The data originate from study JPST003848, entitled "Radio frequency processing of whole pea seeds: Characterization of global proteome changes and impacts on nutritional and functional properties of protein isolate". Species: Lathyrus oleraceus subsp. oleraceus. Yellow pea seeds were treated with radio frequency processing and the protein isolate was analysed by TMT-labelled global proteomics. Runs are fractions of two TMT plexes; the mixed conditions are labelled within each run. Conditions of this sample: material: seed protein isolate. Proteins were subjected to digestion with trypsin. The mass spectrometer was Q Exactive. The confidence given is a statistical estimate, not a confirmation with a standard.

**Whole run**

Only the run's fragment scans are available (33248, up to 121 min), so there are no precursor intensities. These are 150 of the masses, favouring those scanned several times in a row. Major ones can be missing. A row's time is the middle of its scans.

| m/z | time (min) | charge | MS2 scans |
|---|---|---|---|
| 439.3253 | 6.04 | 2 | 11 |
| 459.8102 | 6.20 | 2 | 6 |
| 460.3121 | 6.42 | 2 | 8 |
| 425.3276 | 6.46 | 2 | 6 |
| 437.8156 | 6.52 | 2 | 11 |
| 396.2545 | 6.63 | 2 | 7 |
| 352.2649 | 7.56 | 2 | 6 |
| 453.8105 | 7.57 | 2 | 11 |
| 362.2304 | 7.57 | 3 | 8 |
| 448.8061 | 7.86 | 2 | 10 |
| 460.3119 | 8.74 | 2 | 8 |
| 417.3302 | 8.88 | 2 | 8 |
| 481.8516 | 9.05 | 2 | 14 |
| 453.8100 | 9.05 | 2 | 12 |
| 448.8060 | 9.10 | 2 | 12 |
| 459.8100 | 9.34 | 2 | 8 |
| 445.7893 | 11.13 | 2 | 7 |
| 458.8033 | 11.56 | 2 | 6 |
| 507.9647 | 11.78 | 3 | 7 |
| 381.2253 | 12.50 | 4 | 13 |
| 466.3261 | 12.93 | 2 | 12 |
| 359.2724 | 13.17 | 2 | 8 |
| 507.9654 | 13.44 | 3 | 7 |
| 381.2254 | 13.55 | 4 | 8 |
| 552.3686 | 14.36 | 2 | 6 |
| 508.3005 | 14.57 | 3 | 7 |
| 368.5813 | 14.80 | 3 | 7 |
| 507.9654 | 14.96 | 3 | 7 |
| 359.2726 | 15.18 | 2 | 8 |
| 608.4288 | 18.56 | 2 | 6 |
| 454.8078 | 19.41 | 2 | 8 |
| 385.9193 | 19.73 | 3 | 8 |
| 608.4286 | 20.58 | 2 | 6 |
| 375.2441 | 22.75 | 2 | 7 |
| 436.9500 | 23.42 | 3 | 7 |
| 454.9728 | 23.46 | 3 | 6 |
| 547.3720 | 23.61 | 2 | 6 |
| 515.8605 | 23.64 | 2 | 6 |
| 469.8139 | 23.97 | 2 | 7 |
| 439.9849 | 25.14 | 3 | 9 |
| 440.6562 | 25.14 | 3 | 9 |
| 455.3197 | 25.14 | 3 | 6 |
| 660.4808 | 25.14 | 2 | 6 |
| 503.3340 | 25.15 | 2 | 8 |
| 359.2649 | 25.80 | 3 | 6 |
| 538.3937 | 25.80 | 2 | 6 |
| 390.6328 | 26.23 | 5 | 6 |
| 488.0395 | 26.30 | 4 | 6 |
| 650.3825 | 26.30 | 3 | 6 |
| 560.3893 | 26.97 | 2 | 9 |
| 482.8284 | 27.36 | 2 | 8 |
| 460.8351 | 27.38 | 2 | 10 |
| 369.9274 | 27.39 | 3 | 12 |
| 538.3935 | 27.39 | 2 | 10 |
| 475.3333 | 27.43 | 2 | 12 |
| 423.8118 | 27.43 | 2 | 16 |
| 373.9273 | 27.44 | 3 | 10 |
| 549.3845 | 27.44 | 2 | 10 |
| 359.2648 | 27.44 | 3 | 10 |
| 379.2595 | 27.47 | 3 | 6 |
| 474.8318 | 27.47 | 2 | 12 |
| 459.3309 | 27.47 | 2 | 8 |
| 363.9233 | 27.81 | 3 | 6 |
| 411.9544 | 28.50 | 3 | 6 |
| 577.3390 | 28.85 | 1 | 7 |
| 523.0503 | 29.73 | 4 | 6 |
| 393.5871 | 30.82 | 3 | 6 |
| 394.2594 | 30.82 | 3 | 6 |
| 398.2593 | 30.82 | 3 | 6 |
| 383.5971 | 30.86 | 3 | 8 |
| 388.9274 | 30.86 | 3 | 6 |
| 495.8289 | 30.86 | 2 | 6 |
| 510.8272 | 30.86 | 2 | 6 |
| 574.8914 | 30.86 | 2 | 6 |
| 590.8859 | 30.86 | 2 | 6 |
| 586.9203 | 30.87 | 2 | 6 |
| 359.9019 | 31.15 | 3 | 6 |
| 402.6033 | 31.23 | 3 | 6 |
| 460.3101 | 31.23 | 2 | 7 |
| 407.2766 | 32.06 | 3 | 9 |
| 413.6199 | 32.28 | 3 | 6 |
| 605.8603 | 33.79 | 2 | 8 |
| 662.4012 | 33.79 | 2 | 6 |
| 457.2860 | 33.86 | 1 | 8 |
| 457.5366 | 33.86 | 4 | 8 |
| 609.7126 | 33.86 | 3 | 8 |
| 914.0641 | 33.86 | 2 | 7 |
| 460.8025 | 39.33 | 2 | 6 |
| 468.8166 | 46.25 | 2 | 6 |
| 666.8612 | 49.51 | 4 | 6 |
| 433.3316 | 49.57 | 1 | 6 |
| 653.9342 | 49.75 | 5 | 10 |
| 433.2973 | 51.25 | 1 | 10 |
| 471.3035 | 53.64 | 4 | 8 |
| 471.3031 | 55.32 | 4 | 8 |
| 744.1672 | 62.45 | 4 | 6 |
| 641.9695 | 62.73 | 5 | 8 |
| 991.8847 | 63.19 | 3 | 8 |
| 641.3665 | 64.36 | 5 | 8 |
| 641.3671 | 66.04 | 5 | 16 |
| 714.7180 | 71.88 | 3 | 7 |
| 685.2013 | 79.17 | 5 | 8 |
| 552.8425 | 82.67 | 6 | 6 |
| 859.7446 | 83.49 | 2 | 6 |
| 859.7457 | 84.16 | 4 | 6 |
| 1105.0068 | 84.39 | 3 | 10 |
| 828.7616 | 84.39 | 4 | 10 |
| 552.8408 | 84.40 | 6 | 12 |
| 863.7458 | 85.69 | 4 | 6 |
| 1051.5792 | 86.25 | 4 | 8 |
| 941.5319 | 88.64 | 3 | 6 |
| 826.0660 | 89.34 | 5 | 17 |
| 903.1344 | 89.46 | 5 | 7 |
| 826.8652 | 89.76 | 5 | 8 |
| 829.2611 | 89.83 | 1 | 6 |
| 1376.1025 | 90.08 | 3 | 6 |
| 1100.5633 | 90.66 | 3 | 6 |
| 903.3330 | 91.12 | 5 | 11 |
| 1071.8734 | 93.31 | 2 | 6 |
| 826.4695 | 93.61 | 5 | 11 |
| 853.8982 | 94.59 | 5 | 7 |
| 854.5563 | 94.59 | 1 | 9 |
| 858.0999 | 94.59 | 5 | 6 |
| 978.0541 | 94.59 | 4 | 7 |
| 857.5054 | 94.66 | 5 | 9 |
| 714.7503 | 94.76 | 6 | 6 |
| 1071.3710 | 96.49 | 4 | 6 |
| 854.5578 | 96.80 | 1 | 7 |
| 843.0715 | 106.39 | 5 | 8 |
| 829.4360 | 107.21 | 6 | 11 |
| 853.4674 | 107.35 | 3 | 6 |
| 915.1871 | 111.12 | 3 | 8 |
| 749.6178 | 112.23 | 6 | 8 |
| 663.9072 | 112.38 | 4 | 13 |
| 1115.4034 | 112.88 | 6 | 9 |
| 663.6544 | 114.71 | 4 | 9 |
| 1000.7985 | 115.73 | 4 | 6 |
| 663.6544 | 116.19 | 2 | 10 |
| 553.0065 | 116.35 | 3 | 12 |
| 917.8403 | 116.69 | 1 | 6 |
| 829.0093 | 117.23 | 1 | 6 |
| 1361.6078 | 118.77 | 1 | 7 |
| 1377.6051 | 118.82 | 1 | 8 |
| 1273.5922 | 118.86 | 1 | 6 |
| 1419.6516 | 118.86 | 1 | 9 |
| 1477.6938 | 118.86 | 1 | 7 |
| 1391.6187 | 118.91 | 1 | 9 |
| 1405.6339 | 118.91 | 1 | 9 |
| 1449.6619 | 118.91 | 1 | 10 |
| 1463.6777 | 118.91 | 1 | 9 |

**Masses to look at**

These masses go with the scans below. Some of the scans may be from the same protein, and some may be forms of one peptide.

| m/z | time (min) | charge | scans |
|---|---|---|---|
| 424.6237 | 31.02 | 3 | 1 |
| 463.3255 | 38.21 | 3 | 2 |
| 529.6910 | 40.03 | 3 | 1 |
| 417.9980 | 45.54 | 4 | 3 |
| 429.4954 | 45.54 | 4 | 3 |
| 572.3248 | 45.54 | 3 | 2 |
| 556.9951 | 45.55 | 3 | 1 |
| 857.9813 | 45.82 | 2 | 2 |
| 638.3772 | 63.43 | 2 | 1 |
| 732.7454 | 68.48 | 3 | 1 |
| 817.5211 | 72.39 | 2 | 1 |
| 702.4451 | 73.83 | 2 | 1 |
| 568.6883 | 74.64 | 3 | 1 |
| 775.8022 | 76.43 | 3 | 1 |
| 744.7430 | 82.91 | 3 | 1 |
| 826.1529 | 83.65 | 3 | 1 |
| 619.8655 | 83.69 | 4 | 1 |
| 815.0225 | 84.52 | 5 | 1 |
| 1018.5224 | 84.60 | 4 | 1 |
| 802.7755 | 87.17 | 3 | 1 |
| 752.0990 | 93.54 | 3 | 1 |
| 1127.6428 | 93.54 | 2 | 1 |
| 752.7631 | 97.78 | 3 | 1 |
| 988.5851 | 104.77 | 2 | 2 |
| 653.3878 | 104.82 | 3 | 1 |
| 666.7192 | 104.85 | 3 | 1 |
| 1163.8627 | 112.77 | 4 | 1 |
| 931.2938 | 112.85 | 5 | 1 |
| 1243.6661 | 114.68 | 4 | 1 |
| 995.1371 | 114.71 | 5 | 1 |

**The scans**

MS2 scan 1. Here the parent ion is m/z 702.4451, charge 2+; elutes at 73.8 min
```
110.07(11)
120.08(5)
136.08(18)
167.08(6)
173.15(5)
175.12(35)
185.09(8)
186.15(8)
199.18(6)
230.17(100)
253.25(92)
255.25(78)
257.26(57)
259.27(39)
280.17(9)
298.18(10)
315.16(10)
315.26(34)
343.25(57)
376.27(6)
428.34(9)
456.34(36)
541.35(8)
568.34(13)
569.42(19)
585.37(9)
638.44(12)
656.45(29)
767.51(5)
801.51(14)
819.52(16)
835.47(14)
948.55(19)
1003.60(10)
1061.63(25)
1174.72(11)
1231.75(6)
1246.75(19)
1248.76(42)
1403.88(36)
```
Peak identities: 175.12 (y1) | 585.37 (y5) | 835.47 (y7) | 948.55 (y8) | 1061.63 (y9) | 343.25 (b1) | 456.34 (b2) | 569.42 (b3) | 656.45 (b4) | 819.52 (b5) | 1003.60 (b7) | 568.34 (y5-NH3) | 638.44 (b4-H2O) | 801.51 (b5-H2O) | 315.26 (a1) | 428.34 (a2) | 1403.88 (prec) | 280.17 (internal PSL-H2O) | 298.18 (internal PSL) | 136.08 (Imm-Y) | 230.17 (cleaved tag)
Call: (tmt)-LIISYPSLLR, 99%

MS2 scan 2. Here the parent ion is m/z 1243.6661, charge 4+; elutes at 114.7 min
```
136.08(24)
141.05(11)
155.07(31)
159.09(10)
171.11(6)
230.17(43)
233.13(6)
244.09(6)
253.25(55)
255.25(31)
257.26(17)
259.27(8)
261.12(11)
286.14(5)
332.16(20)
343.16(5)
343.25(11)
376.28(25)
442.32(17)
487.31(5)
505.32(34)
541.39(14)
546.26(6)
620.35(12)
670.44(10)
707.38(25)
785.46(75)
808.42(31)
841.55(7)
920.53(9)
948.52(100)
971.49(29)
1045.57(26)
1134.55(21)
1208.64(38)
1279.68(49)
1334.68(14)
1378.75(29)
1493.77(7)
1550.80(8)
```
Peak identities: 376.28 (y1) | 505.32 (y2) | 620.35 (y3) | 707.38 (y4) | 808.42 (y5) | 971.49 (y6) | 1134.55 (y7) | 1334.68 (y9) | 343.25 (b1) | 442.32 (b2) | 541.39 (b3) | 670.44 (b4) | 785.46 (b5) | 948.52 (b6) | 1045.57 (b7) | 1208.64 (b8) | 1279.68 (b9) | 1378.75 (b10) | 1493.77 (b11) | 1550.80 (b12) | 487.31 (y2-H2O) | 920.53 (a6) | 171.11 (internal AV) | 233.13 (internal YP-CO) | 244.09 (internal QD) | 261.12 (internal YP) | 286.14 (internal AVD) | 332.16 (internal PYA) | 343.16 (internal VQD) | 546.26 (internal PYAVD) | 136.08 (Imm-Y) | 159.09 (Imm-W) | 230.17 (cleaved tag)
Call: (tmt)-LVVEDYPYAVDGLEIWAIIK(tmt)TWVQDYVSLYYTSDEK(tmt), 99%

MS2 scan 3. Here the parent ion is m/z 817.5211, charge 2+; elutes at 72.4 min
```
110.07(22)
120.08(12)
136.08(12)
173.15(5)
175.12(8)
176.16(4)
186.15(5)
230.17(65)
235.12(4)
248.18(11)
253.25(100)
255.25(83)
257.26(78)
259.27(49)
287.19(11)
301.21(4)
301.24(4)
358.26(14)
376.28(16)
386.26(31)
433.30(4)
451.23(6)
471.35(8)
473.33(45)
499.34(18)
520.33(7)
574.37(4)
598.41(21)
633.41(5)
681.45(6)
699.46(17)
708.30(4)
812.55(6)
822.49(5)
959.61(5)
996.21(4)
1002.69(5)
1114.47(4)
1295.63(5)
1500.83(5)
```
Peak identities: 376.28 (y1) | 473.33 (y2) | 574.37 (y3) | 822.49 (y5) | 287.19 (b1) | 386.26 (b2) | 499.34 (b3) | 598.41 (b4) | 699.46 (b5) | 812.55 (b6) | 959.61 (b7) | 681.45 (b5-H2O) | 358.26 (a2) | 471.35 (a3) | 120.08 (Imm-F) | 230.17 (cleaved tag)
Call: (tmt)-GVIVTIFTTPK(tmt), 99%

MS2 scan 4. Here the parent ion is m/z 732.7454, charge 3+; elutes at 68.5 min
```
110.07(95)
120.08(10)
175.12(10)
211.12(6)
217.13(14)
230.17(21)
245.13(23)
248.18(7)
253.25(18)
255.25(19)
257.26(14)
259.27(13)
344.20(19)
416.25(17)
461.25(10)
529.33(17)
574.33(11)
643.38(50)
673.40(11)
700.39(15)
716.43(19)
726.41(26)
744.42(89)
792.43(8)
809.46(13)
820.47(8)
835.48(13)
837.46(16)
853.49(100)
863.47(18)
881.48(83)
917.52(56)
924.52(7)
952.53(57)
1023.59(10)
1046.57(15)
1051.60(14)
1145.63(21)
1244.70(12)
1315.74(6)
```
Peak identities: 175.12 (y1) | 461.25 (y4) | 574.33 (y5) | 673.40 (y6) | 820.47 (y7) | 917.52 (y8) | 1046.57 (y9) | 1145.63 (y10) | 1244.70 (y11) | 1315.74 (y12) | 416.25 (b1) | 529.33 (b2) | 643.38 (b3) | 744.42 (b4) | 881.48 (b5) | 952.53 (b6) | 1051.60 (b7) | 726.41 (b4-H2O) | 863.47 (b5-H2O) | 716.43 (a4) | 853.49 (a5) | 924.52 (a6) | 1023.59 (a7) | 217.13 (internal PF-CO) | 245.13 (internal PF) | 344.20 (internal PFV) | 110.07 (Imm-H) | 120.08 (Imm-F) | 230.17 (cleaved tag)
Call: (tmt)-WLNTHAVVEPFVIATNR, 99%

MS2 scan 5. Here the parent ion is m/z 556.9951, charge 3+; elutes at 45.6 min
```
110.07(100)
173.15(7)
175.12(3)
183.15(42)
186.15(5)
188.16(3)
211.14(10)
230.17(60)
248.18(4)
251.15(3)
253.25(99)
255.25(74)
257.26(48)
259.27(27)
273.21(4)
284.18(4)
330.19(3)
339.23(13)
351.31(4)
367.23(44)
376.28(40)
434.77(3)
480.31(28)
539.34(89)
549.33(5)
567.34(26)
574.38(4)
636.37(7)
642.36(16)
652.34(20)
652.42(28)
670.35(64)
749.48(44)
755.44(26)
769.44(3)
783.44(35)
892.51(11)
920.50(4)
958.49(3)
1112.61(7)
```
Peak identities: 376.28 (y1) | 539.34 (y2) | 652.42 (y3) | 749.48 (y4) | 367.23 (b1) | 480.31 (b2) | 567.34 (b3) | 284.18 (b3++) | 670.35 (b4) | 783.44 (b5) | 920.50 (b6) | 549.33 (b3-H2O) | 652.34 (b4-H2O) | 339.23 (a1) | 642.36 (a4) | 755.44 (a5) | 892.51 (a6) | 183.15 (internal PI-CO) | 211.14 (internal PI) | 251.15 (internal LH) | 110.07 (Imm-H) | 230.17 (cleaved tag)
Call: [+229.1629]-HLSCLHPIYK[+229.1629], 90%

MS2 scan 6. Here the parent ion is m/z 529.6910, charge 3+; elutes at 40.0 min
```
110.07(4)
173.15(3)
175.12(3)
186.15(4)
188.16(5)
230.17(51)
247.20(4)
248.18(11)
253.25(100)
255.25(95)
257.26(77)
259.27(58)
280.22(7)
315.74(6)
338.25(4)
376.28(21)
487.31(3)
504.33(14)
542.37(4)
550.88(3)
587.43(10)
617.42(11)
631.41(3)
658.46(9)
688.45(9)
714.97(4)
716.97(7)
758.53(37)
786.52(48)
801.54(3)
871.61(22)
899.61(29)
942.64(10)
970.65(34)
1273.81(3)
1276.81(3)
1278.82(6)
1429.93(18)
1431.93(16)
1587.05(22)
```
Peak identities: 376.28 (y1) | 504.33 (y2) | 617.42 (y3) | 688.45 (y4) | 801.54 (y5) | 587.43 (b1) | 658.46 (b2) | 786.52 (b3) | 899.61 (b4) | 970.65 (b5) | 542.37 (b6++) | 487.31 (y2-NH3) | 758.53 (a3) | 871.61 (a4) | 942.64 (a5) | 1587.05 (prec) | 230.17 (cleaved tag)
Call: (tmt)-K(tmt)AQLALQK(tmt), 99%

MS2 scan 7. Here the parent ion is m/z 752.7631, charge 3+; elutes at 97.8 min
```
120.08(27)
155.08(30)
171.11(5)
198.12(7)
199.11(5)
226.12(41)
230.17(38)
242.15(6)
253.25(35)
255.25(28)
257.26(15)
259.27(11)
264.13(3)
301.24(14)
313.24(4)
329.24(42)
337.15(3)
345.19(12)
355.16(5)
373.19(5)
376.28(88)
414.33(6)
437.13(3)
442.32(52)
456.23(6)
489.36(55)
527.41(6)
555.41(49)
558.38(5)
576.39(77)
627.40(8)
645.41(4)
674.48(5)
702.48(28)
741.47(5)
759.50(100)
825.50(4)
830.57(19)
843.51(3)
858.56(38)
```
Peak identities: 376.28 (y1) | 489.36 (y2) | 576.39 (y3) | 329.24 (b1) | 442.32 (b2) | 555.41 (b3) | 702.48 (b4) | 759.50 (b5) | 858.56 (b6) | 558.38 (y3-H2O) | 301.24 (a1) | 414.33 (a2) | 527.41 (a3) | 674.48 (a4) | 830.57 (a6) | 155.08 (internal PG) | 171.11 (internal TP-CO) | 199.11 (internal TP) | 226.12 (internal PGA) | 373.19 (internal PGAF) | 437.13 (internal PTC[+47.9847]S) | 120.08 (Imm-F) | 230.17 (cleaved tag)
Call: [+229.1629]-VIIFGVPGAFTPTC[+47.9847]SLK[+229.1629], 35%; or anything else, 65%

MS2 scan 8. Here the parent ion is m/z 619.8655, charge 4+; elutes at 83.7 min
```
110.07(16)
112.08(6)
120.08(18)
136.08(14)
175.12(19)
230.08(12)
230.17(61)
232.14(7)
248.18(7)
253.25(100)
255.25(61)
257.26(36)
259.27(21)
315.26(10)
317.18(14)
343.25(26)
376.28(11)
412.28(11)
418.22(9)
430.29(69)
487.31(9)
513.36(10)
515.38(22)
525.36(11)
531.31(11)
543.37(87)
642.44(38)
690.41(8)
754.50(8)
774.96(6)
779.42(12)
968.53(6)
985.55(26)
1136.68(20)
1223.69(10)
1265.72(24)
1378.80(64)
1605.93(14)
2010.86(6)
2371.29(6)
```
Peak identities: 175.12 (y1) | 232.14 (y2) | 418.22 (y3) | 531.31 (y4) | 779.42 (y6) | 1136.68 (y7) | 1265.72 (y8) | 1378.80 (y9) | 774.96 (y11++) | 1605.93 (y12) | 343.25 (b1) | 430.29 (b2) | 543.37 (b3) | 642.44 (b4) | 985.55 (b8) | 412.28 (b2-H2O) | 525.36 (b3-H2O) | 968.53 (b8-NH3) | 315.26 (a1) | 515.38 (a3) | 230.08 (internal ND) | 487.31 (internal EK(tmt)) | 120.08 (Imm-F) | 230.17 (cleaved tag)
Call: (tmt)-LSLVNDGGIIEK(tmt)TFLWGR, 99%

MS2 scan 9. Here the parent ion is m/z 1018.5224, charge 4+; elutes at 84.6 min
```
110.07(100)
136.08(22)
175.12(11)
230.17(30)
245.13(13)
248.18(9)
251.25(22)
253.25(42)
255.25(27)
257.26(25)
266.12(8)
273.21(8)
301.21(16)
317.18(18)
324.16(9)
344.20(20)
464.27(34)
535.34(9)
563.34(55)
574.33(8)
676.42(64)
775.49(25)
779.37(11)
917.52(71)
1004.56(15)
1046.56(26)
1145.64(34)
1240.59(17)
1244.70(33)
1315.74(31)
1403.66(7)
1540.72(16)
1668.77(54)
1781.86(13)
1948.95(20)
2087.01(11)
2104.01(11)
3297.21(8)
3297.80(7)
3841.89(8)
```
Against scan 4, this peptide measures about 1874.85 Da heavier. The peaks in common include scan 4's y1, y5, y8, y9, y10, y11 and y12.
Peak identities: 175.12 (y1) | 574.33 (y5) | 917.52 (y8) | 1046.56 (y9) | 1145.64 (y10) | 1244.70 (y11) | 1315.74 (y12) | 301.21 (b1) | 464.27 (b2) | 563.34 (b3) | 676.42 (b4) | 775.49 (b5) | 1004.56 (b7) | 1240.59 (b9) | 1403.66 (b10) | 1540.72 (b11) | 1668.77 (b12) | 1781.86 (b13) | 2087.01 (b16-H2O) | 273.21 (a1) | 535.34 (a3) | 245.13 (internal PF) | 266.12 (internal HQ) | 344.20 (internal PFV) | 110.07 (Imm-H) | 136.08 (Imm-Y) | 230.17 (cleaved tag)
Call: [+229.1629]-AYVIVNDSC[+45.9877]YHQLVSHWLNTHAVVEPFVIATNR, 90%

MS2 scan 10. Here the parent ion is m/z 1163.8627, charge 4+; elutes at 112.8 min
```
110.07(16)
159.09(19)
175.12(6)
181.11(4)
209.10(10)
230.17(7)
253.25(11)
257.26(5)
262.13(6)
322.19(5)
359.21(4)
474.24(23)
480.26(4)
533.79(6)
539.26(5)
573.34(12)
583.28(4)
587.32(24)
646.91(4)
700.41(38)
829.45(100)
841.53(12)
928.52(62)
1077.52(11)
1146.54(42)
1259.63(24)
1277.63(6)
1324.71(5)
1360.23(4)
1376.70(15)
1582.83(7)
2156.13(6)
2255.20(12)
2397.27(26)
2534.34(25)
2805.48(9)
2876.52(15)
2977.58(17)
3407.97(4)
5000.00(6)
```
Peak identities: 175.12 (y1) | 573.34 (y5) | 2156.13 (y19) | 2255.20 (y20) | 2397.27 (y22) | 2534.34 (y23) | 2805.48 (y26) | 2876.52 (y27) | 2977.58 (y28) | 359.21 (b1) | 474.24 (b2) | 587.32 (b3) | 700.41 (b4) | 829.45 (b5) | 928.52 (b6) | 1077.52 (b7) | 1277.63 (b9) | 1376.70 (b10) | 1146.54 (b8-H2O) | 181.11 (internal HA-CO) | 209.10 (internal HA) | 322.19 (internal ALH) | 110.07 (Imm-H) | 159.09 (Imm-W) | 230.17 (cleaved tag)
Call: [+229.1629]-EDLIEVC[+45.9877]SIVIWTASALHAAVNFGQYSYGGLILNRPTLSR, 90%

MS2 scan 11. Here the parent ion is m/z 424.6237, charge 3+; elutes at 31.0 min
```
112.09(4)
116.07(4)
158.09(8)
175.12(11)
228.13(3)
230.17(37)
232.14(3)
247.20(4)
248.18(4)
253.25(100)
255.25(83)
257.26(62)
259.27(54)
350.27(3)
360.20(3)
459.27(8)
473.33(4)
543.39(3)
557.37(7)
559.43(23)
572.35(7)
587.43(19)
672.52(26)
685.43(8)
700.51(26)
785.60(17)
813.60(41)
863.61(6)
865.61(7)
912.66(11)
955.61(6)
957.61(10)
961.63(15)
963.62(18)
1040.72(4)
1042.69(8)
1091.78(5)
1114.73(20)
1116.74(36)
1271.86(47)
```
Peak identities: 175.12 (y1) | 232.14 (y2) | 360.20 (y3) | 459.27 (y4) | 572.35 (y5) | 685.43 (y6) | 587.43 (b1) | 700.51 (b2) | 813.60 (b3) | 912.66 (b4) | 1040.72 (b5) | 158.09 (y1-NH3) | 559.43 (a1) | 672.52 (a2) | 785.60 (a3) | 1271.86 (prec) | 112.09 (Imm-R-NH3) | 230.17 (cleaved tag)
Call: (tmt)-K(tmt)IIVQGR, 99%

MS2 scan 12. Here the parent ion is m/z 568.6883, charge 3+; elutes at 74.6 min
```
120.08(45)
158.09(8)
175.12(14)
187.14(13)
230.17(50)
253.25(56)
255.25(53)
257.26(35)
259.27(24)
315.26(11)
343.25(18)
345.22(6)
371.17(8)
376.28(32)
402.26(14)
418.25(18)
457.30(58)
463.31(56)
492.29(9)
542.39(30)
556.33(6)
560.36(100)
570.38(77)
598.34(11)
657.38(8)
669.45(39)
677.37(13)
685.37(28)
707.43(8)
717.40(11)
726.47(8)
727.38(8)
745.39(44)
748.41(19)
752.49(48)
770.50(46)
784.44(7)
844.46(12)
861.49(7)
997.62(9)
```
Peak identities: 376.28 (y1) | 463.31 (y2) | 560.36 (y3) | 707.43 (y4) | 343.25 (b1) | 457.30 (b2) | 570.38 (b3) | 669.45 (b4) | 770.50 (b5) | 997.62 (b7) | 752.49 (b5-H2O) | 315.26 (a1) | 542.39 (a3) | 120.08 (Imm-F) | 230.17 (cleaved tag)
Call: (tmt)-INLVTLNFPSK(tmt), 99%

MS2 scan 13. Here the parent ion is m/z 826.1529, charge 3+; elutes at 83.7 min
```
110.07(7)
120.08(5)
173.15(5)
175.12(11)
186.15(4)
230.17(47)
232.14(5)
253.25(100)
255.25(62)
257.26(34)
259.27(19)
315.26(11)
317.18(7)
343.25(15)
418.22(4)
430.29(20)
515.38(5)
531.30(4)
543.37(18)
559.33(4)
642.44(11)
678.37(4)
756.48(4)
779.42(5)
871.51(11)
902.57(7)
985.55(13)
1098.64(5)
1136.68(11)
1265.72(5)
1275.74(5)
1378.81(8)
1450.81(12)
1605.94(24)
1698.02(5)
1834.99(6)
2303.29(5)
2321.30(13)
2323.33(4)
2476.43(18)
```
The same neutral mass as scan 8, at another charge and at about the same time. The peaks in common include that scan's y2, y3, y4, y6, y7, y8, y9 and y12.
Peak identities: 175.12 (y1) | 232.14 (y2) | 418.22 (y3) | 531.30 (y4) | 678.37 (y5) | 779.42 (y6) | 1136.68 (y7) | 1265.72 (y8) | 1378.81 (y9) | 1605.94 (y12) | 1834.99 (y14) | 343.25 (b1) | 430.29 (b2) | 543.37 (b3) | 642.44 (b4) | 756.48 (b5) | 871.51 (b6) | 985.55 (b8) | 1098.64 (b9) | 1698.02 (b12) | 315.26 (a1) | 515.38 (a3) | 2476.43 (prec) | 120.08 (Imm-F) | 230.17 (cleaved tag)
Call: (tmt)-LSLVNDGGIIEK(tmt)TFLWGR, 99%

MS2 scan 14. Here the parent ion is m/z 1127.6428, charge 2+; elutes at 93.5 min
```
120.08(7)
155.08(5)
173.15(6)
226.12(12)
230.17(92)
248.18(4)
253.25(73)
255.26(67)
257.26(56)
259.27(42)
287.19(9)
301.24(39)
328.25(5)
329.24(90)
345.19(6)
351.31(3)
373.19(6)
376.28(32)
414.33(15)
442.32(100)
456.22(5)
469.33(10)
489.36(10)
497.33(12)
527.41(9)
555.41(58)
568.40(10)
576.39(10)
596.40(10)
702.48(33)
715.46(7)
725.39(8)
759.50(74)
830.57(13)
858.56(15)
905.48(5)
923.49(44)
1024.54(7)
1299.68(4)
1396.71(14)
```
Peak identities: 376.28 (y1) | 489.36 (y2) | 576.39 (y3) | 725.39 (y4) | 923.49 (y6) | 1024.54 (y7) | 1396.71 (y11) | 329.24 (b1) | 442.32 (b2) | 555.41 (b3) | 702.48 (b4) | 759.50 (b5) | 858.56 (b6) | 905.48 (y6-H2O) | 301.24 (a1) | 414.33 (a2) | 527.41 (a3) | 830.57 (a6) | 155.08 (internal PG) | 226.12 (internal PGA) | 373.19 (internal PGAF) | 120.08 (Imm-F) | 230.17 (cleaved tag)
Call: [+229.1629]-VIIFGVPGAFTPTC[+45.9877]SLK[+229.1629], 90%

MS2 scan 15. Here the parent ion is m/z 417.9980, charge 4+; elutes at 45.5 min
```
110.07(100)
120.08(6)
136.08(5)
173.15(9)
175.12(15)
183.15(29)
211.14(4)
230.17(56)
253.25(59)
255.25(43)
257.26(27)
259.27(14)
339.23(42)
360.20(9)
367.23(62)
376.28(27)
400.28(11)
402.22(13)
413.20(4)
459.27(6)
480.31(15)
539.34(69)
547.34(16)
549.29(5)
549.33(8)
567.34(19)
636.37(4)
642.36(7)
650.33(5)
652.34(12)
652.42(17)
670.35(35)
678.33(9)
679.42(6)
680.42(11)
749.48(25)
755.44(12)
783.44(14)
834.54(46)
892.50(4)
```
The same neutral mass as scan 5, in a different charge state and at about the same time. Recurring here: that scan's b2, b3, b4, b5, y1, y2, y3 and y4.
Peak identities: 376.28 (y1) | 539.34 (y2) | 652.42 (y3) | 749.48 (y4) | 367.23 (b1) | 480.31 (b2) | 567.34 (b3) | 670.35 (b4) | 783.44 (b5) | 549.33 (b3-H2O) | 652.34 (b4-H2O) | 339.23 (a1) | 642.36 (a4) | 755.44 (a5) | 183.15 (internal PI-CO) | 211.14 (internal PI) | 110.07 (Imm-H) | 136.08 (Imm-Y) | 230.17 (cleaved tag)
Call: [+229.1629]-HLSCLHPIYK[+229.1629], 90%

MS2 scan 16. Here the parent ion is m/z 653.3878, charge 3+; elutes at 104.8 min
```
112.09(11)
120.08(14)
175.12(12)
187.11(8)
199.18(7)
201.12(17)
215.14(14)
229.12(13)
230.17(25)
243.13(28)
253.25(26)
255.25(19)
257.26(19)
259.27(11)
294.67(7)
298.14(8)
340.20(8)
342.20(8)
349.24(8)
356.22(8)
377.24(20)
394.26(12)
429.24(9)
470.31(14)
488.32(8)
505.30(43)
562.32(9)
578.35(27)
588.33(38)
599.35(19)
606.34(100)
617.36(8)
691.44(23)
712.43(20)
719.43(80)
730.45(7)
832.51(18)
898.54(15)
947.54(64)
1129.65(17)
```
Peak identities: nothing assigned
Call: no reliable match

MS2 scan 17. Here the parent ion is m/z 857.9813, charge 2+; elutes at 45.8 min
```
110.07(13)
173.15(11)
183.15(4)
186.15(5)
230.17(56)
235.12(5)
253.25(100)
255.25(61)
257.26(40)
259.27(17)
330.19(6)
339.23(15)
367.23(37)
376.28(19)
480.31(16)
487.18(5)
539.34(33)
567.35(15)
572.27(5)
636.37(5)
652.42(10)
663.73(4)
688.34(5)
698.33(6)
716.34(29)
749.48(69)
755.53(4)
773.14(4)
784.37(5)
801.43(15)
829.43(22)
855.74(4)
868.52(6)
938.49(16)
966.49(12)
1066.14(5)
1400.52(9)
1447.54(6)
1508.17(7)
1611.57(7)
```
Compared with scan 5, this peptide measures about 45.98 Da heavier. Recurring here: scan 5's b1, b2, b3, y1, y2, y3 and y4. Shifted by that mass: that scan's b4 to 716.34, b5 to 829.43, b6 to 966.49.
Peak identities: 376.28 (y1) | 539.34 (y2) | 652.42 (y3) | 749.48 (y4) | 367.23 (b1) | 480.31 (b2) | 567.35 (b3) | 716.34 (b4) | 829.43 (b5) | 966.49 (b6) | 698.33 (b4-H2O) | 339.23 (a1) | 688.34 (a4) | 801.43 (a5) | 938.49 (a6) | 235.12 (internal HP) | 487.18 (internal SC[+45.9877]LH) | 110.07 (Imm-H) | 230.17 (cleaved tag)
Call: [+229.1629]-HLSC[+45.9877]LHPIYK[+229.1629], 90%

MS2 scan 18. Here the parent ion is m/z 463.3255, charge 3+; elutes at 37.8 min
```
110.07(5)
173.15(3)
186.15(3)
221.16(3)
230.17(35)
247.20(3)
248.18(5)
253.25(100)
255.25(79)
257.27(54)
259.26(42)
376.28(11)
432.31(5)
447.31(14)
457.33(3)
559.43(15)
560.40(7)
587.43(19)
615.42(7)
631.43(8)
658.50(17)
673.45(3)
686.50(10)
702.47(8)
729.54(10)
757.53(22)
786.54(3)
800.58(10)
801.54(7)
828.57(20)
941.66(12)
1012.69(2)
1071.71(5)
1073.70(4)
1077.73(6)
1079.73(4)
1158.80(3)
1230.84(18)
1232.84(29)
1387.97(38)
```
Peak identities: 376.28 (y1) | 447.31 (y2) | 560.40 (y3) | 631.43 (y4) | 702.47 (y5) | 801.54 (y6) | 587.43 (b1) | 686.50 (b2) | 757.53 (b3) | 828.57 (b4) | 941.66 (b5) | 1012.69 (b6) | 559.43 (a1) | 658.50 (a2) | 729.54 (a3) | 800.58 (a4) | 1387.97 (prec) | 230.17 (cleaved tag)
Call: (tmt)-K(tmt)VAALAK(tmt), 99%

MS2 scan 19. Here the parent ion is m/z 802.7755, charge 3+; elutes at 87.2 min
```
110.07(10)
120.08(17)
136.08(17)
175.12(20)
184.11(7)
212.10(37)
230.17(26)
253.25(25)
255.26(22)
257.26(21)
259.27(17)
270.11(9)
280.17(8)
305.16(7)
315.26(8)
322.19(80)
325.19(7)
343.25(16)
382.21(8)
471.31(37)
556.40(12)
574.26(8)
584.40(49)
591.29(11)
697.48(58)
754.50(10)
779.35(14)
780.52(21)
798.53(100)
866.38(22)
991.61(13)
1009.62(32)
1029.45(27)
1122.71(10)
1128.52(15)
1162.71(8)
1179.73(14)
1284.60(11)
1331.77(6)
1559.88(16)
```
Peak identities: 175.12 (y1) | 322.19 (y2) | 591.29 (y5) | 779.35 (y7) | 866.38 (y8) | 1029.45 (y9) | 1128.52 (y10) | 1284.60 (y12) | 343.25 (b1) | 471.31 (b2) | 584.40 (b3) | 697.48 (b4) | 798.53 (b5) | 1009.62 (b7) | 1122.71 (b8) | 1179.73 (b9) | 305.16 (y2-NH3) | 574.26 (y5-NH3) | 780.52 (b5-H2O) | 991.61 (b7-H2O) | 1162.71 (b9-NH3) | 315.26 (a1) | 556.40 (a3) | 184.11 (internal PN-CO) | 212.10 (internal PN) | 270.11 (internal GPD) | 325.19 (internal PNI) | 382.21 (internal PNIG) | 120.08 (Imm-F) | 136.08 (Imm-Y) | 230.17 (cleaved tag)
Call: (tmt)-IQLLTPNIGVVYSGMGPDFR, 99%

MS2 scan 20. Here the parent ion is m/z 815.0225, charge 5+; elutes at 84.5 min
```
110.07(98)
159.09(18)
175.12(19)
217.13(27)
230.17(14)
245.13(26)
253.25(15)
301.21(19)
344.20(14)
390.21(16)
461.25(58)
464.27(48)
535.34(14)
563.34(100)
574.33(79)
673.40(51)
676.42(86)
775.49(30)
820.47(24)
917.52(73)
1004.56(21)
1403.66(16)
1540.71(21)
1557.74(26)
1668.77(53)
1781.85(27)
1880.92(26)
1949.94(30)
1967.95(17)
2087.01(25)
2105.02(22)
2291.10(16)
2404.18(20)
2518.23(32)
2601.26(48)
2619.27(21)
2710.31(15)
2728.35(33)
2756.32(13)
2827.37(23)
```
The same neutral mass as scan 9, in a different charge state and at about the same time. The peaks in common include that scan's b7, b10, b11, b12, b13, y1, y5 and y8.
Peak identities: 175.12 (y1) | 390.21 (y3) | 461.25 (y4) | 574.33 (y5) | 673.40 (y6) | 820.47 (y7) | 917.52 (y8) | 301.21 (b1) | 464.27 (b2) | 563.34 (b3) | 676.42 (b4) | 775.49 (b5) | 1004.56 (b7) | 1403.66 (b10) | 1540.71 (b11) | 1668.77 (b12) | 1781.85 (b13) | 1880.92 (b14) | 1967.95 (b15) | 2105.02 (b16) | 2291.10 (b17) | 2404.18 (b18) | 2518.23 (b19) | 2619.27 (b20) | 2756.32 (b21) | 2827.37 (b22) | 1949.94 (b15-H2O) | 2087.01 (b16-H2O) | 2601.26 (b20-H2O) | 535.34 (a3) | 2728.35 (a21) | 217.13 (internal PF-CO) | 245.13 (internal PF) | 344.20 (internal PFV) | 110.07 (Imm-H) | 159.09 (Imm-W) | 230.17 (cleaved tag)
Call: [+229.1629]-AYVIVNDSC[+45.9877]YHQLVSHWLNTHAVVEPFVIATNR, 90%

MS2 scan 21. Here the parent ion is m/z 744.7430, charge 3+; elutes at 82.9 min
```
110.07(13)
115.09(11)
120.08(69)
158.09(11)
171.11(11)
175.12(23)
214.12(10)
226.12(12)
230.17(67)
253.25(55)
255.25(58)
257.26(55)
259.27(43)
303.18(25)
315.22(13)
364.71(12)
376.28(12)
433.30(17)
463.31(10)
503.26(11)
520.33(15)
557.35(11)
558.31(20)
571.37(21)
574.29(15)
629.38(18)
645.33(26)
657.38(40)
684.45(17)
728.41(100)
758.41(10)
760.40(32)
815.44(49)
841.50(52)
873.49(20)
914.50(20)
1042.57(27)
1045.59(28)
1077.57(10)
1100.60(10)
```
Peak identities: nothing assigned
Call: not identified

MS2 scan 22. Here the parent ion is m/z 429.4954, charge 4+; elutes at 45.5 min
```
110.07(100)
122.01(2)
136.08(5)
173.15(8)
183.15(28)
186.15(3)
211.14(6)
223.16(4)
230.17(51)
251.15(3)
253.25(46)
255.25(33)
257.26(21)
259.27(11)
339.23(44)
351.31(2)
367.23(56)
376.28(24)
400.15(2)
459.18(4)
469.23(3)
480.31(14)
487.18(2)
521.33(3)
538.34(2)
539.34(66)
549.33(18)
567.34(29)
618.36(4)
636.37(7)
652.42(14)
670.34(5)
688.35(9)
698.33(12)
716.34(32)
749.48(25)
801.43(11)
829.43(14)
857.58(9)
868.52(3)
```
The same neutral mass as scan 17, in a different charge state and at about the same time. The peaks in common include scan 17's b2, b3, b4, b5, y1, y2, y3 and y4.
Peak identities: 376.28 (y1) | 539.34 (y2) | 652.42 (y3) | 749.48 (y4) | 367.23 (b1) | 480.31 (b2) | 567.34 (b3) | 716.34 (b4) | 829.43 (b5) | 521.33 (y2-H2O) | 549.33 (b3-H2O) | 698.33 (b4-H2O) | 339.23 (a1) | 688.35 (a4) | 801.43 (a5) | 183.15 (internal PI-CO) | 211.14 (internal PI) | 223.16 (internal LH-CO) | 251.15 (internal LH) | 400.15 (internal C[+45.9877]LH) | 487.18 (internal SC[+45.9877]LH) | 110.07 (Imm-H) | 136.08 (Imm-Y) | 230.17 (cleaved tag)
Call: [+229.1629]-HLSC[+45.9877]LHPIYK[+229.1629], 90%

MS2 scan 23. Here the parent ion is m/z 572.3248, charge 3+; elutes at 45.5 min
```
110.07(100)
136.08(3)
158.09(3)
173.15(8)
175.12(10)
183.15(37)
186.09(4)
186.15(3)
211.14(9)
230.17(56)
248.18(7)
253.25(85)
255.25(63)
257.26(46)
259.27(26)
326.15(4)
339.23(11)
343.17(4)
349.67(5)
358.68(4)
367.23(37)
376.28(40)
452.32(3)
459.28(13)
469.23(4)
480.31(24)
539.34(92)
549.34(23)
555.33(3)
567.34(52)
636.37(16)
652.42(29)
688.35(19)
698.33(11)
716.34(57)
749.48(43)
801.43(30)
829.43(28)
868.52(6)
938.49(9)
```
The same neutral mass as scan 22, at another charge and at about the same time. Shared peaks include that scan's b2, b3, b4, b5, y1, y2, y3 and y4.
Peak identities: 376.28 (y1) | 539.34 (y2) | 652.42 (y3) | 749.48 (y4) | 367.23 (b1) | 480.31 (b2) | 567.34 (b3) | 716.34 (b4) | 358.68 (b4++) | 829.43 (b5) | 549.34 (b3-H2O) | 698.33 (b4-H2O) | 349.67 (b4-H2O++) | 339.23 (a1) | 452.32 (a2) | 688.35 (a4) | 801.43 (a5) | 183.15 (internal PI-CO) | 211.14 (internal PI) | 110.07 (Imm-H) | 136.08 (Imm-Y) | 230.17 (cleaved tag)
Call: [+229.1629]-HLSC[+45.9877]LHPIYK[+229.1629], 90%

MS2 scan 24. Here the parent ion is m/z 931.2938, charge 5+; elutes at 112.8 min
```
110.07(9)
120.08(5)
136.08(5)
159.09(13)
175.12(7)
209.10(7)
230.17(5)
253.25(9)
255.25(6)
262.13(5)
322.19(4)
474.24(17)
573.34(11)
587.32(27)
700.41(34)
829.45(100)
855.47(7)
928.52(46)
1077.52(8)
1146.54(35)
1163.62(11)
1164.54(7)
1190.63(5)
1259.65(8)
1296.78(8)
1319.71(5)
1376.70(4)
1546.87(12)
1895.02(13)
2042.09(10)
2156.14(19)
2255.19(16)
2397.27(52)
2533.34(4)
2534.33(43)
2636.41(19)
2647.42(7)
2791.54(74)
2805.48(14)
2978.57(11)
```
The same neutral mass as scan 10, at another charge and at about the same time. Shared peaks include scan 10's b10, y1, y5, y19, y20, y22, y23 and y26.
Peak identities: 175.12 (y1) | 573.34 (y5) | 1296.78 (y12) | 1546.87 (y14) | 855.47 (y15++) | 1895.02 (y17) | 2042.09 (y18) | 2156.14 (y19) | 2255.19 (y20) | 1163.62 (y21++) | 2397.27 (y22) | 2534.33 (y23) | 2647.42 (y24) | 2805.48 (y26) | 474.24 (b2) | 587.32 (b3) | 700.41 (b4) | 829.45 (b5) | 928.52 (b6) | 1077.52 (b7) | 1164.54 (b8) | 1376.70 (b10) | 1146.54 (b8-H2O) | 209.10 (internal HA) | 322.19 (internal ALH) | 110.07 (Imm-H) | 120.08 (Imm-F) | 136.08 (Imm-Y) | 159.09 (Imm-W) | 230.17 (cleaved tag)
Call: [+229.1629]-EDLIEVC[+45.9877]SIVIWTASALHAAVNFGQYSYGGLILNRPTLSR, 90%

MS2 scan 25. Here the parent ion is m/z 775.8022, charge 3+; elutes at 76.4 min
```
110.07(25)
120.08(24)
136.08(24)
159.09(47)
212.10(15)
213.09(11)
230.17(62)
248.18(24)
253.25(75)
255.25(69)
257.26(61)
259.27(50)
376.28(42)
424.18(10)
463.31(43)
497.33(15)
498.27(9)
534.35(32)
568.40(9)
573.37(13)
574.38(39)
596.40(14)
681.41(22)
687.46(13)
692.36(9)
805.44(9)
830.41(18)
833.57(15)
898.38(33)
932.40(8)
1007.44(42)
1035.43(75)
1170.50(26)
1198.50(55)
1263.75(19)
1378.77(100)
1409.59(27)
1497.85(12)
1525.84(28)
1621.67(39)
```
Peak identities: 376.28 (y1) | 574.38 (y3) | 687.46 (y4) | 833.57 (b3) | 1263.75 (b7) | 1378.77 (b8) | 1525.84 (b9) | 1497.85 (a9) | 120.08 (Imm-F) | 230.17 (cleaved tag)
Call: (tmt)-FVK(tmt)PAFDDFILPTK(tmt), 99%

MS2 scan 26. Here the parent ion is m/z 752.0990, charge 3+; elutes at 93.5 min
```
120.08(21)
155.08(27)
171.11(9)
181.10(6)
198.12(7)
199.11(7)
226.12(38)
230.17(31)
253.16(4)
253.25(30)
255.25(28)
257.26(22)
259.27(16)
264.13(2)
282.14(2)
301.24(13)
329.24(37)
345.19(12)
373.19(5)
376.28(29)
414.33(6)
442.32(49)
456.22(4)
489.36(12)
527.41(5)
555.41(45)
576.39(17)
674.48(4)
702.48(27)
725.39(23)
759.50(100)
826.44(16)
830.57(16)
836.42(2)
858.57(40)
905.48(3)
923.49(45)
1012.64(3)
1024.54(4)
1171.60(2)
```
Same neutral mass as scan 14, at another charge and at about the same time. Recurring here: that scan's b5, b6, y1, y2, y3, y4, y6 and y7.
Peak identities: 376.28 (y1) | 489.36 (y2) | 576.39 (y3) | 725.39 (y4) | 826.44 (y5) | 923.49 (y6) | 1024.54 (y7) | 1171.60 (y8) | 329.24 (b1) | 442.32 (b2) | 555.41 (b3) | 702.48 (b4) | 759.50 (b5) | 858.57 (b6) | 1012.64 (b8) | 905.48 (y6-H2O) | 301.24 (a1) | 414.33 (a2) | 527.41 (a3) | 674.48 (a4) | 830.57 (a6) | 155.08 (internal PG) | 171.11 (internal TP-CO) | 181.10 (internal TP-H2O) | 199.11 (internal TP) | 226.12 (internal PGA) | 373.19 (internal PGAF) | 120.08 (Imm-F) | 230.17 (cleaved tag)
Call: [+229.1629]-VIIFGVPGAFTPTC[+45.9877]SLK[+229.1629], 90%

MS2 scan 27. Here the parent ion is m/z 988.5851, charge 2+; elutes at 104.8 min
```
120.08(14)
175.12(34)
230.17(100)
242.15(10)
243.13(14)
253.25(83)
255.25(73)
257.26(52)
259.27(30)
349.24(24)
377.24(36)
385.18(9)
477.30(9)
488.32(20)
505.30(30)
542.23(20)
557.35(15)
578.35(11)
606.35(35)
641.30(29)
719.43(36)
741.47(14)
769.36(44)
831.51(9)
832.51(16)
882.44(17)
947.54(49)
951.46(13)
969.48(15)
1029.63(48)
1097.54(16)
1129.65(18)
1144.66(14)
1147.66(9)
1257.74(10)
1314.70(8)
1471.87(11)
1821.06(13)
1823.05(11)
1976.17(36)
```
Peak identities: 175.12 (y1) | 488.32 (y4) | 1029.63 (y9) | 1144.66 (y10) | 1257.74 (y11) | 1471.87 (y13) | 377.24 (b1) | 505.30 (b2) | 606.35 (b3) | 719.43 (b4) | 832.51 (b5) | 947.54 (b6) | 1147.66 (b8) | 1129.65 (b8-H2O) | 349.24 (a1) | 477.30 (a2) | 578.35 (a3) | 1976.17 (prec) | 243.13 (internal IE) | 120.08 (Imm-F) | 230.17 (cleaved tag)
Call: (tmt)-FQTLIDLSVIEILSR, 99%

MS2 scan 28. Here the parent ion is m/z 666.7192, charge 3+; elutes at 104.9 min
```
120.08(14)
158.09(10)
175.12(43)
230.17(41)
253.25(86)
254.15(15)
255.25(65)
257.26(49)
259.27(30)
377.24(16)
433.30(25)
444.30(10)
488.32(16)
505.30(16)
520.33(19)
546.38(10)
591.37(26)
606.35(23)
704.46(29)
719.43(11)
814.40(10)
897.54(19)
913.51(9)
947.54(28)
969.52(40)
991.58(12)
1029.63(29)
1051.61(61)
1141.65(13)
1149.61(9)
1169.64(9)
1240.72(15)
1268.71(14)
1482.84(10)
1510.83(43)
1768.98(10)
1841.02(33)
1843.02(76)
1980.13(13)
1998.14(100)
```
Relative to scan 27, this peptide measures about 21.98 Da heavier. The peaks in common include scan 27's b1, b2, b3, b4, y1, y4 and y9. Moved by the same mass: scan 27's b6 to 969.52, b8 to 1169.64.
Peak identities: 175.12 (y1) | 488.32 (y4) | 1029.63 (y9) | 377.24 (b1) | 505.30 (b2) | 606.35 (b3) | 719.43 (b4) | 969.52 (b6) | 1169.64 (b8) | 1268.71 (b9) | 1510.83 (b11) | 158.09 (y1-NH3) | 1149.61 (y10-NH3) | 1141.65 (a8) | 1240.72 (a9) | 1482.84 (a11) | 1998.14 (prec) | 120.08 (Imm-F) | 230.17 (cleaved tag)
Call: (tmt)-FQTLIDLSVIEILSR and a sodium ion in place of a proton (+21.982 Da), position not fixed by the fragments, 90%

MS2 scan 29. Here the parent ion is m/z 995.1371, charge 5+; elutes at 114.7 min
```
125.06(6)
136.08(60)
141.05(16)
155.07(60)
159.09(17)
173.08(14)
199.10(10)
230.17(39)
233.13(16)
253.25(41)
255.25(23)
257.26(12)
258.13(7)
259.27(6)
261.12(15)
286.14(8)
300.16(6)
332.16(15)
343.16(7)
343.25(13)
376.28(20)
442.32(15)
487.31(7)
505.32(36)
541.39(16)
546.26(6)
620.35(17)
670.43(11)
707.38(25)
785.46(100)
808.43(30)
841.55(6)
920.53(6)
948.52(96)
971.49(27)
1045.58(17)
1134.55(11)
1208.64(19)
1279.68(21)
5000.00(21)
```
The same neutral mass as scan 2, in a different charge state and at about the same time. Shared peaks include that scan's b9, y1, y2, y3, y4, y5, y6 and y7.
Peak identities: 376.28 (y1) | 505.32 (y2) | 620.35 (y3) | 707.38 (y4) | 808.43 (y5) | 971.49 (y6) | 1134.55 (y7) | 343.25 (b1) | 442.32 (b2) | 541.39 (b3) | 670.43 (b4) | 785.46 (b5) | 948.52 (b6) | 1045.58 (b7) | 1208.64 (b8) | 1279.68 (b9) | 487.31 (y2-H2O) | 920.53 (a6) | 233.13 (internal YP-CO) | 261.12 (internal YP) | 286.14 (internal AVD) | 332.16 (internal PYA) | 343.16 (internal VQD) | 546.26 (internal PYAVD) | 136.08 (Imm-Y) | 230.17 (cleaved tag)
Call: (tmt)-LVVEDYPYAVDGLEIWAIIK(tmt)TWVQDYVSLYYTSDEK(tmt), 90%

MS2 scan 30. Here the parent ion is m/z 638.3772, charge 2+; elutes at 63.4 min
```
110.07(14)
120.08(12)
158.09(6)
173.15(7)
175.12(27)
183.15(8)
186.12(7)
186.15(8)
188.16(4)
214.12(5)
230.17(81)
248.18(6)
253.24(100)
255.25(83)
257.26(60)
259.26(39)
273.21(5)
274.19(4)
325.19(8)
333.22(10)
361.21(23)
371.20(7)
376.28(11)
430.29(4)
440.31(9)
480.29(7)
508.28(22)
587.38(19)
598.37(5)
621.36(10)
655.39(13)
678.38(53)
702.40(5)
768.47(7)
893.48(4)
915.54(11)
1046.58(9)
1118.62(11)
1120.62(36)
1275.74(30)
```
Peak identities: 175.12 (y1) | 274.19 (y2) | 598.37 (y5) | 655.39 (y6) | 768.47 (y7) | 915.54 (y8) | 361.21 (b1) | 508.28 (b2) | 621.36 (b3) | 678.38 (b4) | 158.09 (y1-NH3) | 371.20 (y3-NH3) | 333.22 (a1) | 480.29 (a2) | 1275.74 (prec) | 325.19 (internal PIN) | 120.08 (Imm-F) | 230.17 (cleaved tag)
Call: (tmt)-MFLGPINVR, 99%

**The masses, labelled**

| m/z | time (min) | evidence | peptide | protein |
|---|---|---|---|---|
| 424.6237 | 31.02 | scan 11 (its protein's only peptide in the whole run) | (tmt)-K(tmt)IIVQGR | CBS domain-containing protein cbsx3 (A0A9D5B9J6) (rests on one peptide) |
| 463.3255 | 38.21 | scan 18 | (tmt)-K(tmt)VAALAK(tmt) | Uridine 5'-monophosphate synthase (A0A9D4WYE7) |
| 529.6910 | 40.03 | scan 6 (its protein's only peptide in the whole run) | (tmt)-K(tmt)AQLALQK(tmt) | VIPP1 (rests on one peptide) |
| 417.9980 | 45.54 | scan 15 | [+229.1629]-HLSCLHPIYK[+229.1629] | LOX1.3 |
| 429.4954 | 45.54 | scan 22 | [+229.1629]-HLSC[+45.9877]LHPIYK[+229.1629] | LOX1.3 |
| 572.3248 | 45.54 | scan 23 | [+229.1629]-HLSC[+45.9877]LHPIYK[+229.1629] | LOX1.3 |
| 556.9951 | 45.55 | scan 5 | [+229.1629]-HLSCLHPIYK[+229.1629] | LOX1.3 |
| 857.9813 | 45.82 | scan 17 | [+229.1629]-HLSC[+45.9877]LHPIYK[+229.1629] | LOX1.3 |
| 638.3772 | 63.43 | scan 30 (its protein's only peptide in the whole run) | (tmt)-MFLGPINVR | TMPIT-like protein (A0A9D5ABQ4) (rests on one peptide) |
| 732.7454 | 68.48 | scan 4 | (tmt)-WLNTHAVVEPFVIATNR | LOX1.3 |
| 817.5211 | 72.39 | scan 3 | (tmt)-GVIVTIFTTPK(tmt) | Glycosyltransferase (A0A9D4XNS6) |
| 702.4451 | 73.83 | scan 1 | (tmt)-LIISYPSLLR | Uridine 5'-monophosphate synthase (A0A9D4WYE7) |
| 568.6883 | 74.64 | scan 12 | (tmt)-INLVTLNFPSK(tmt) | Glycosyltransferase (A0A9D4XNS6) |
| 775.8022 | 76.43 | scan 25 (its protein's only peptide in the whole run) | (tmt)-FVK(tmt)PAFDDFILPTK(tmt) | Uridine kinase (A0A9D4WVY5) (rests on one peptide) |
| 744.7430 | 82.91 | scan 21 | unassigned | - |
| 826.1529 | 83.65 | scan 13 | (tmt)-LSLVNDGGIIEK(tmt)TFLWGR | LOX1.3 |
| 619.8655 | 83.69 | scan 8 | (tmt)-LSLVNDGGIIEK(tmt)TFLWGR | LOX1.3 |
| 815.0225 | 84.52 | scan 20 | [+229.1629]-AYVIVNDSC[+45.9877]YHQLVSHWLNTHAVVEPFVIATNR | LOX1.3 |
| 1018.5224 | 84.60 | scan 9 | [+229.1629]-AYVIVNDSC[+45.9877]YHQLVSHWLNTHAVVEPFVIATNR | LOX1.3 |
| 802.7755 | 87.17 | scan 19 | (tmt)-IQLLTPNIGVVYSGMGPDFR | Proteasome subunit alpha type (A0A9D4YJD4) |
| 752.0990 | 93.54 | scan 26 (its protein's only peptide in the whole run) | [+229.1629]-VIIFGVPGAFTPTC[+45.9877]SLK[+229.1629] | Glutaredoxin-dependent peroxiredoxin (A0A9D4YLS3) (rests on one peptide) |
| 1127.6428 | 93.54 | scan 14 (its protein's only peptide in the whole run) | [+229.1629]-VIIFGVPGAFTPTC[+45.9877]SLK[+229.1629] | Glutaredoxin-dependent peroxiredoxin (A0A9D4YLS3) (rests on one peptide) |
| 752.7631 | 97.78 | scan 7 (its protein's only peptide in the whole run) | [+229.1629]-VIIFGVPGAFTPTC[+47.9847]SLK[+229.1629] (only a guess) | Glutaredoxin-dependent peroxiredoxin (A0A9D4YLS3), if the peptide is right (rests on one peptide) |
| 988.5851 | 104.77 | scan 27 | (tmt)-FQTLIDLSVIEILSR | LOX1.3 (or a close relative) |
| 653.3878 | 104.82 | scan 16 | unassigned | - |
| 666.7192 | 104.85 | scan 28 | (tmt)-FQTLIDLSVIEILSR + a sodium ion in place of a proton (+21.982 Da) (site open) | LOX1.3 (or a close relative) |
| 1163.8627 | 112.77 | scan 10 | [+229.1629]-EDLIEVC[+45.9877]SIVIWTASALHAAVNFGQYSYGGLILNRPTLSR | LOX1.3 |
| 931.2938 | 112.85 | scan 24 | [+229.1629]-EDLIEVC[+45.9877]SIVIWTASALHAAVNFGQYSYGGLILNRPTLSR | LOX1.3 |
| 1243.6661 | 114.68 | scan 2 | (tmt)-LVVEDYPYAVDGLEIWAIIK(tmt)TWVQDYVSLYYTSDEK(tmt) | LOX1.3 |
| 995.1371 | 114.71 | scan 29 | (tmt)-LVVEDYPYAVDGLEIWAIIK(tmt)TWVQDYVSLYYTSDEK(tmt) | LOX1.3 |

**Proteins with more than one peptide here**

- Scans 1 and 18: 2 peptides of Uridine 5'-monophosphate synthase (KIW84_056101, A0A9D4WYE7). These scans cover residues 41-50 and 203-209 of its 478 residues.
- Scans 2, 4, 5, 8, 9, 10, 13, 15, 17, 20, 22, 23, 24, 27, 28 and 29: 7 peptides of Seed linoleate 9S-lipoxygenase-3 (LOX1.3, P09918). These scans cover residues 507-549, 567-584, 626-661, 696-735 and 765-779 of its 861 residues. 1 of the peptides could also come from a close relative.
- Scans 3 and 12: 2 peptides of Glycosyltransferase (KIW84_030135, A0A9D4XNS6). These scans cover residues 38-48 and 67-77 of its 495 residues.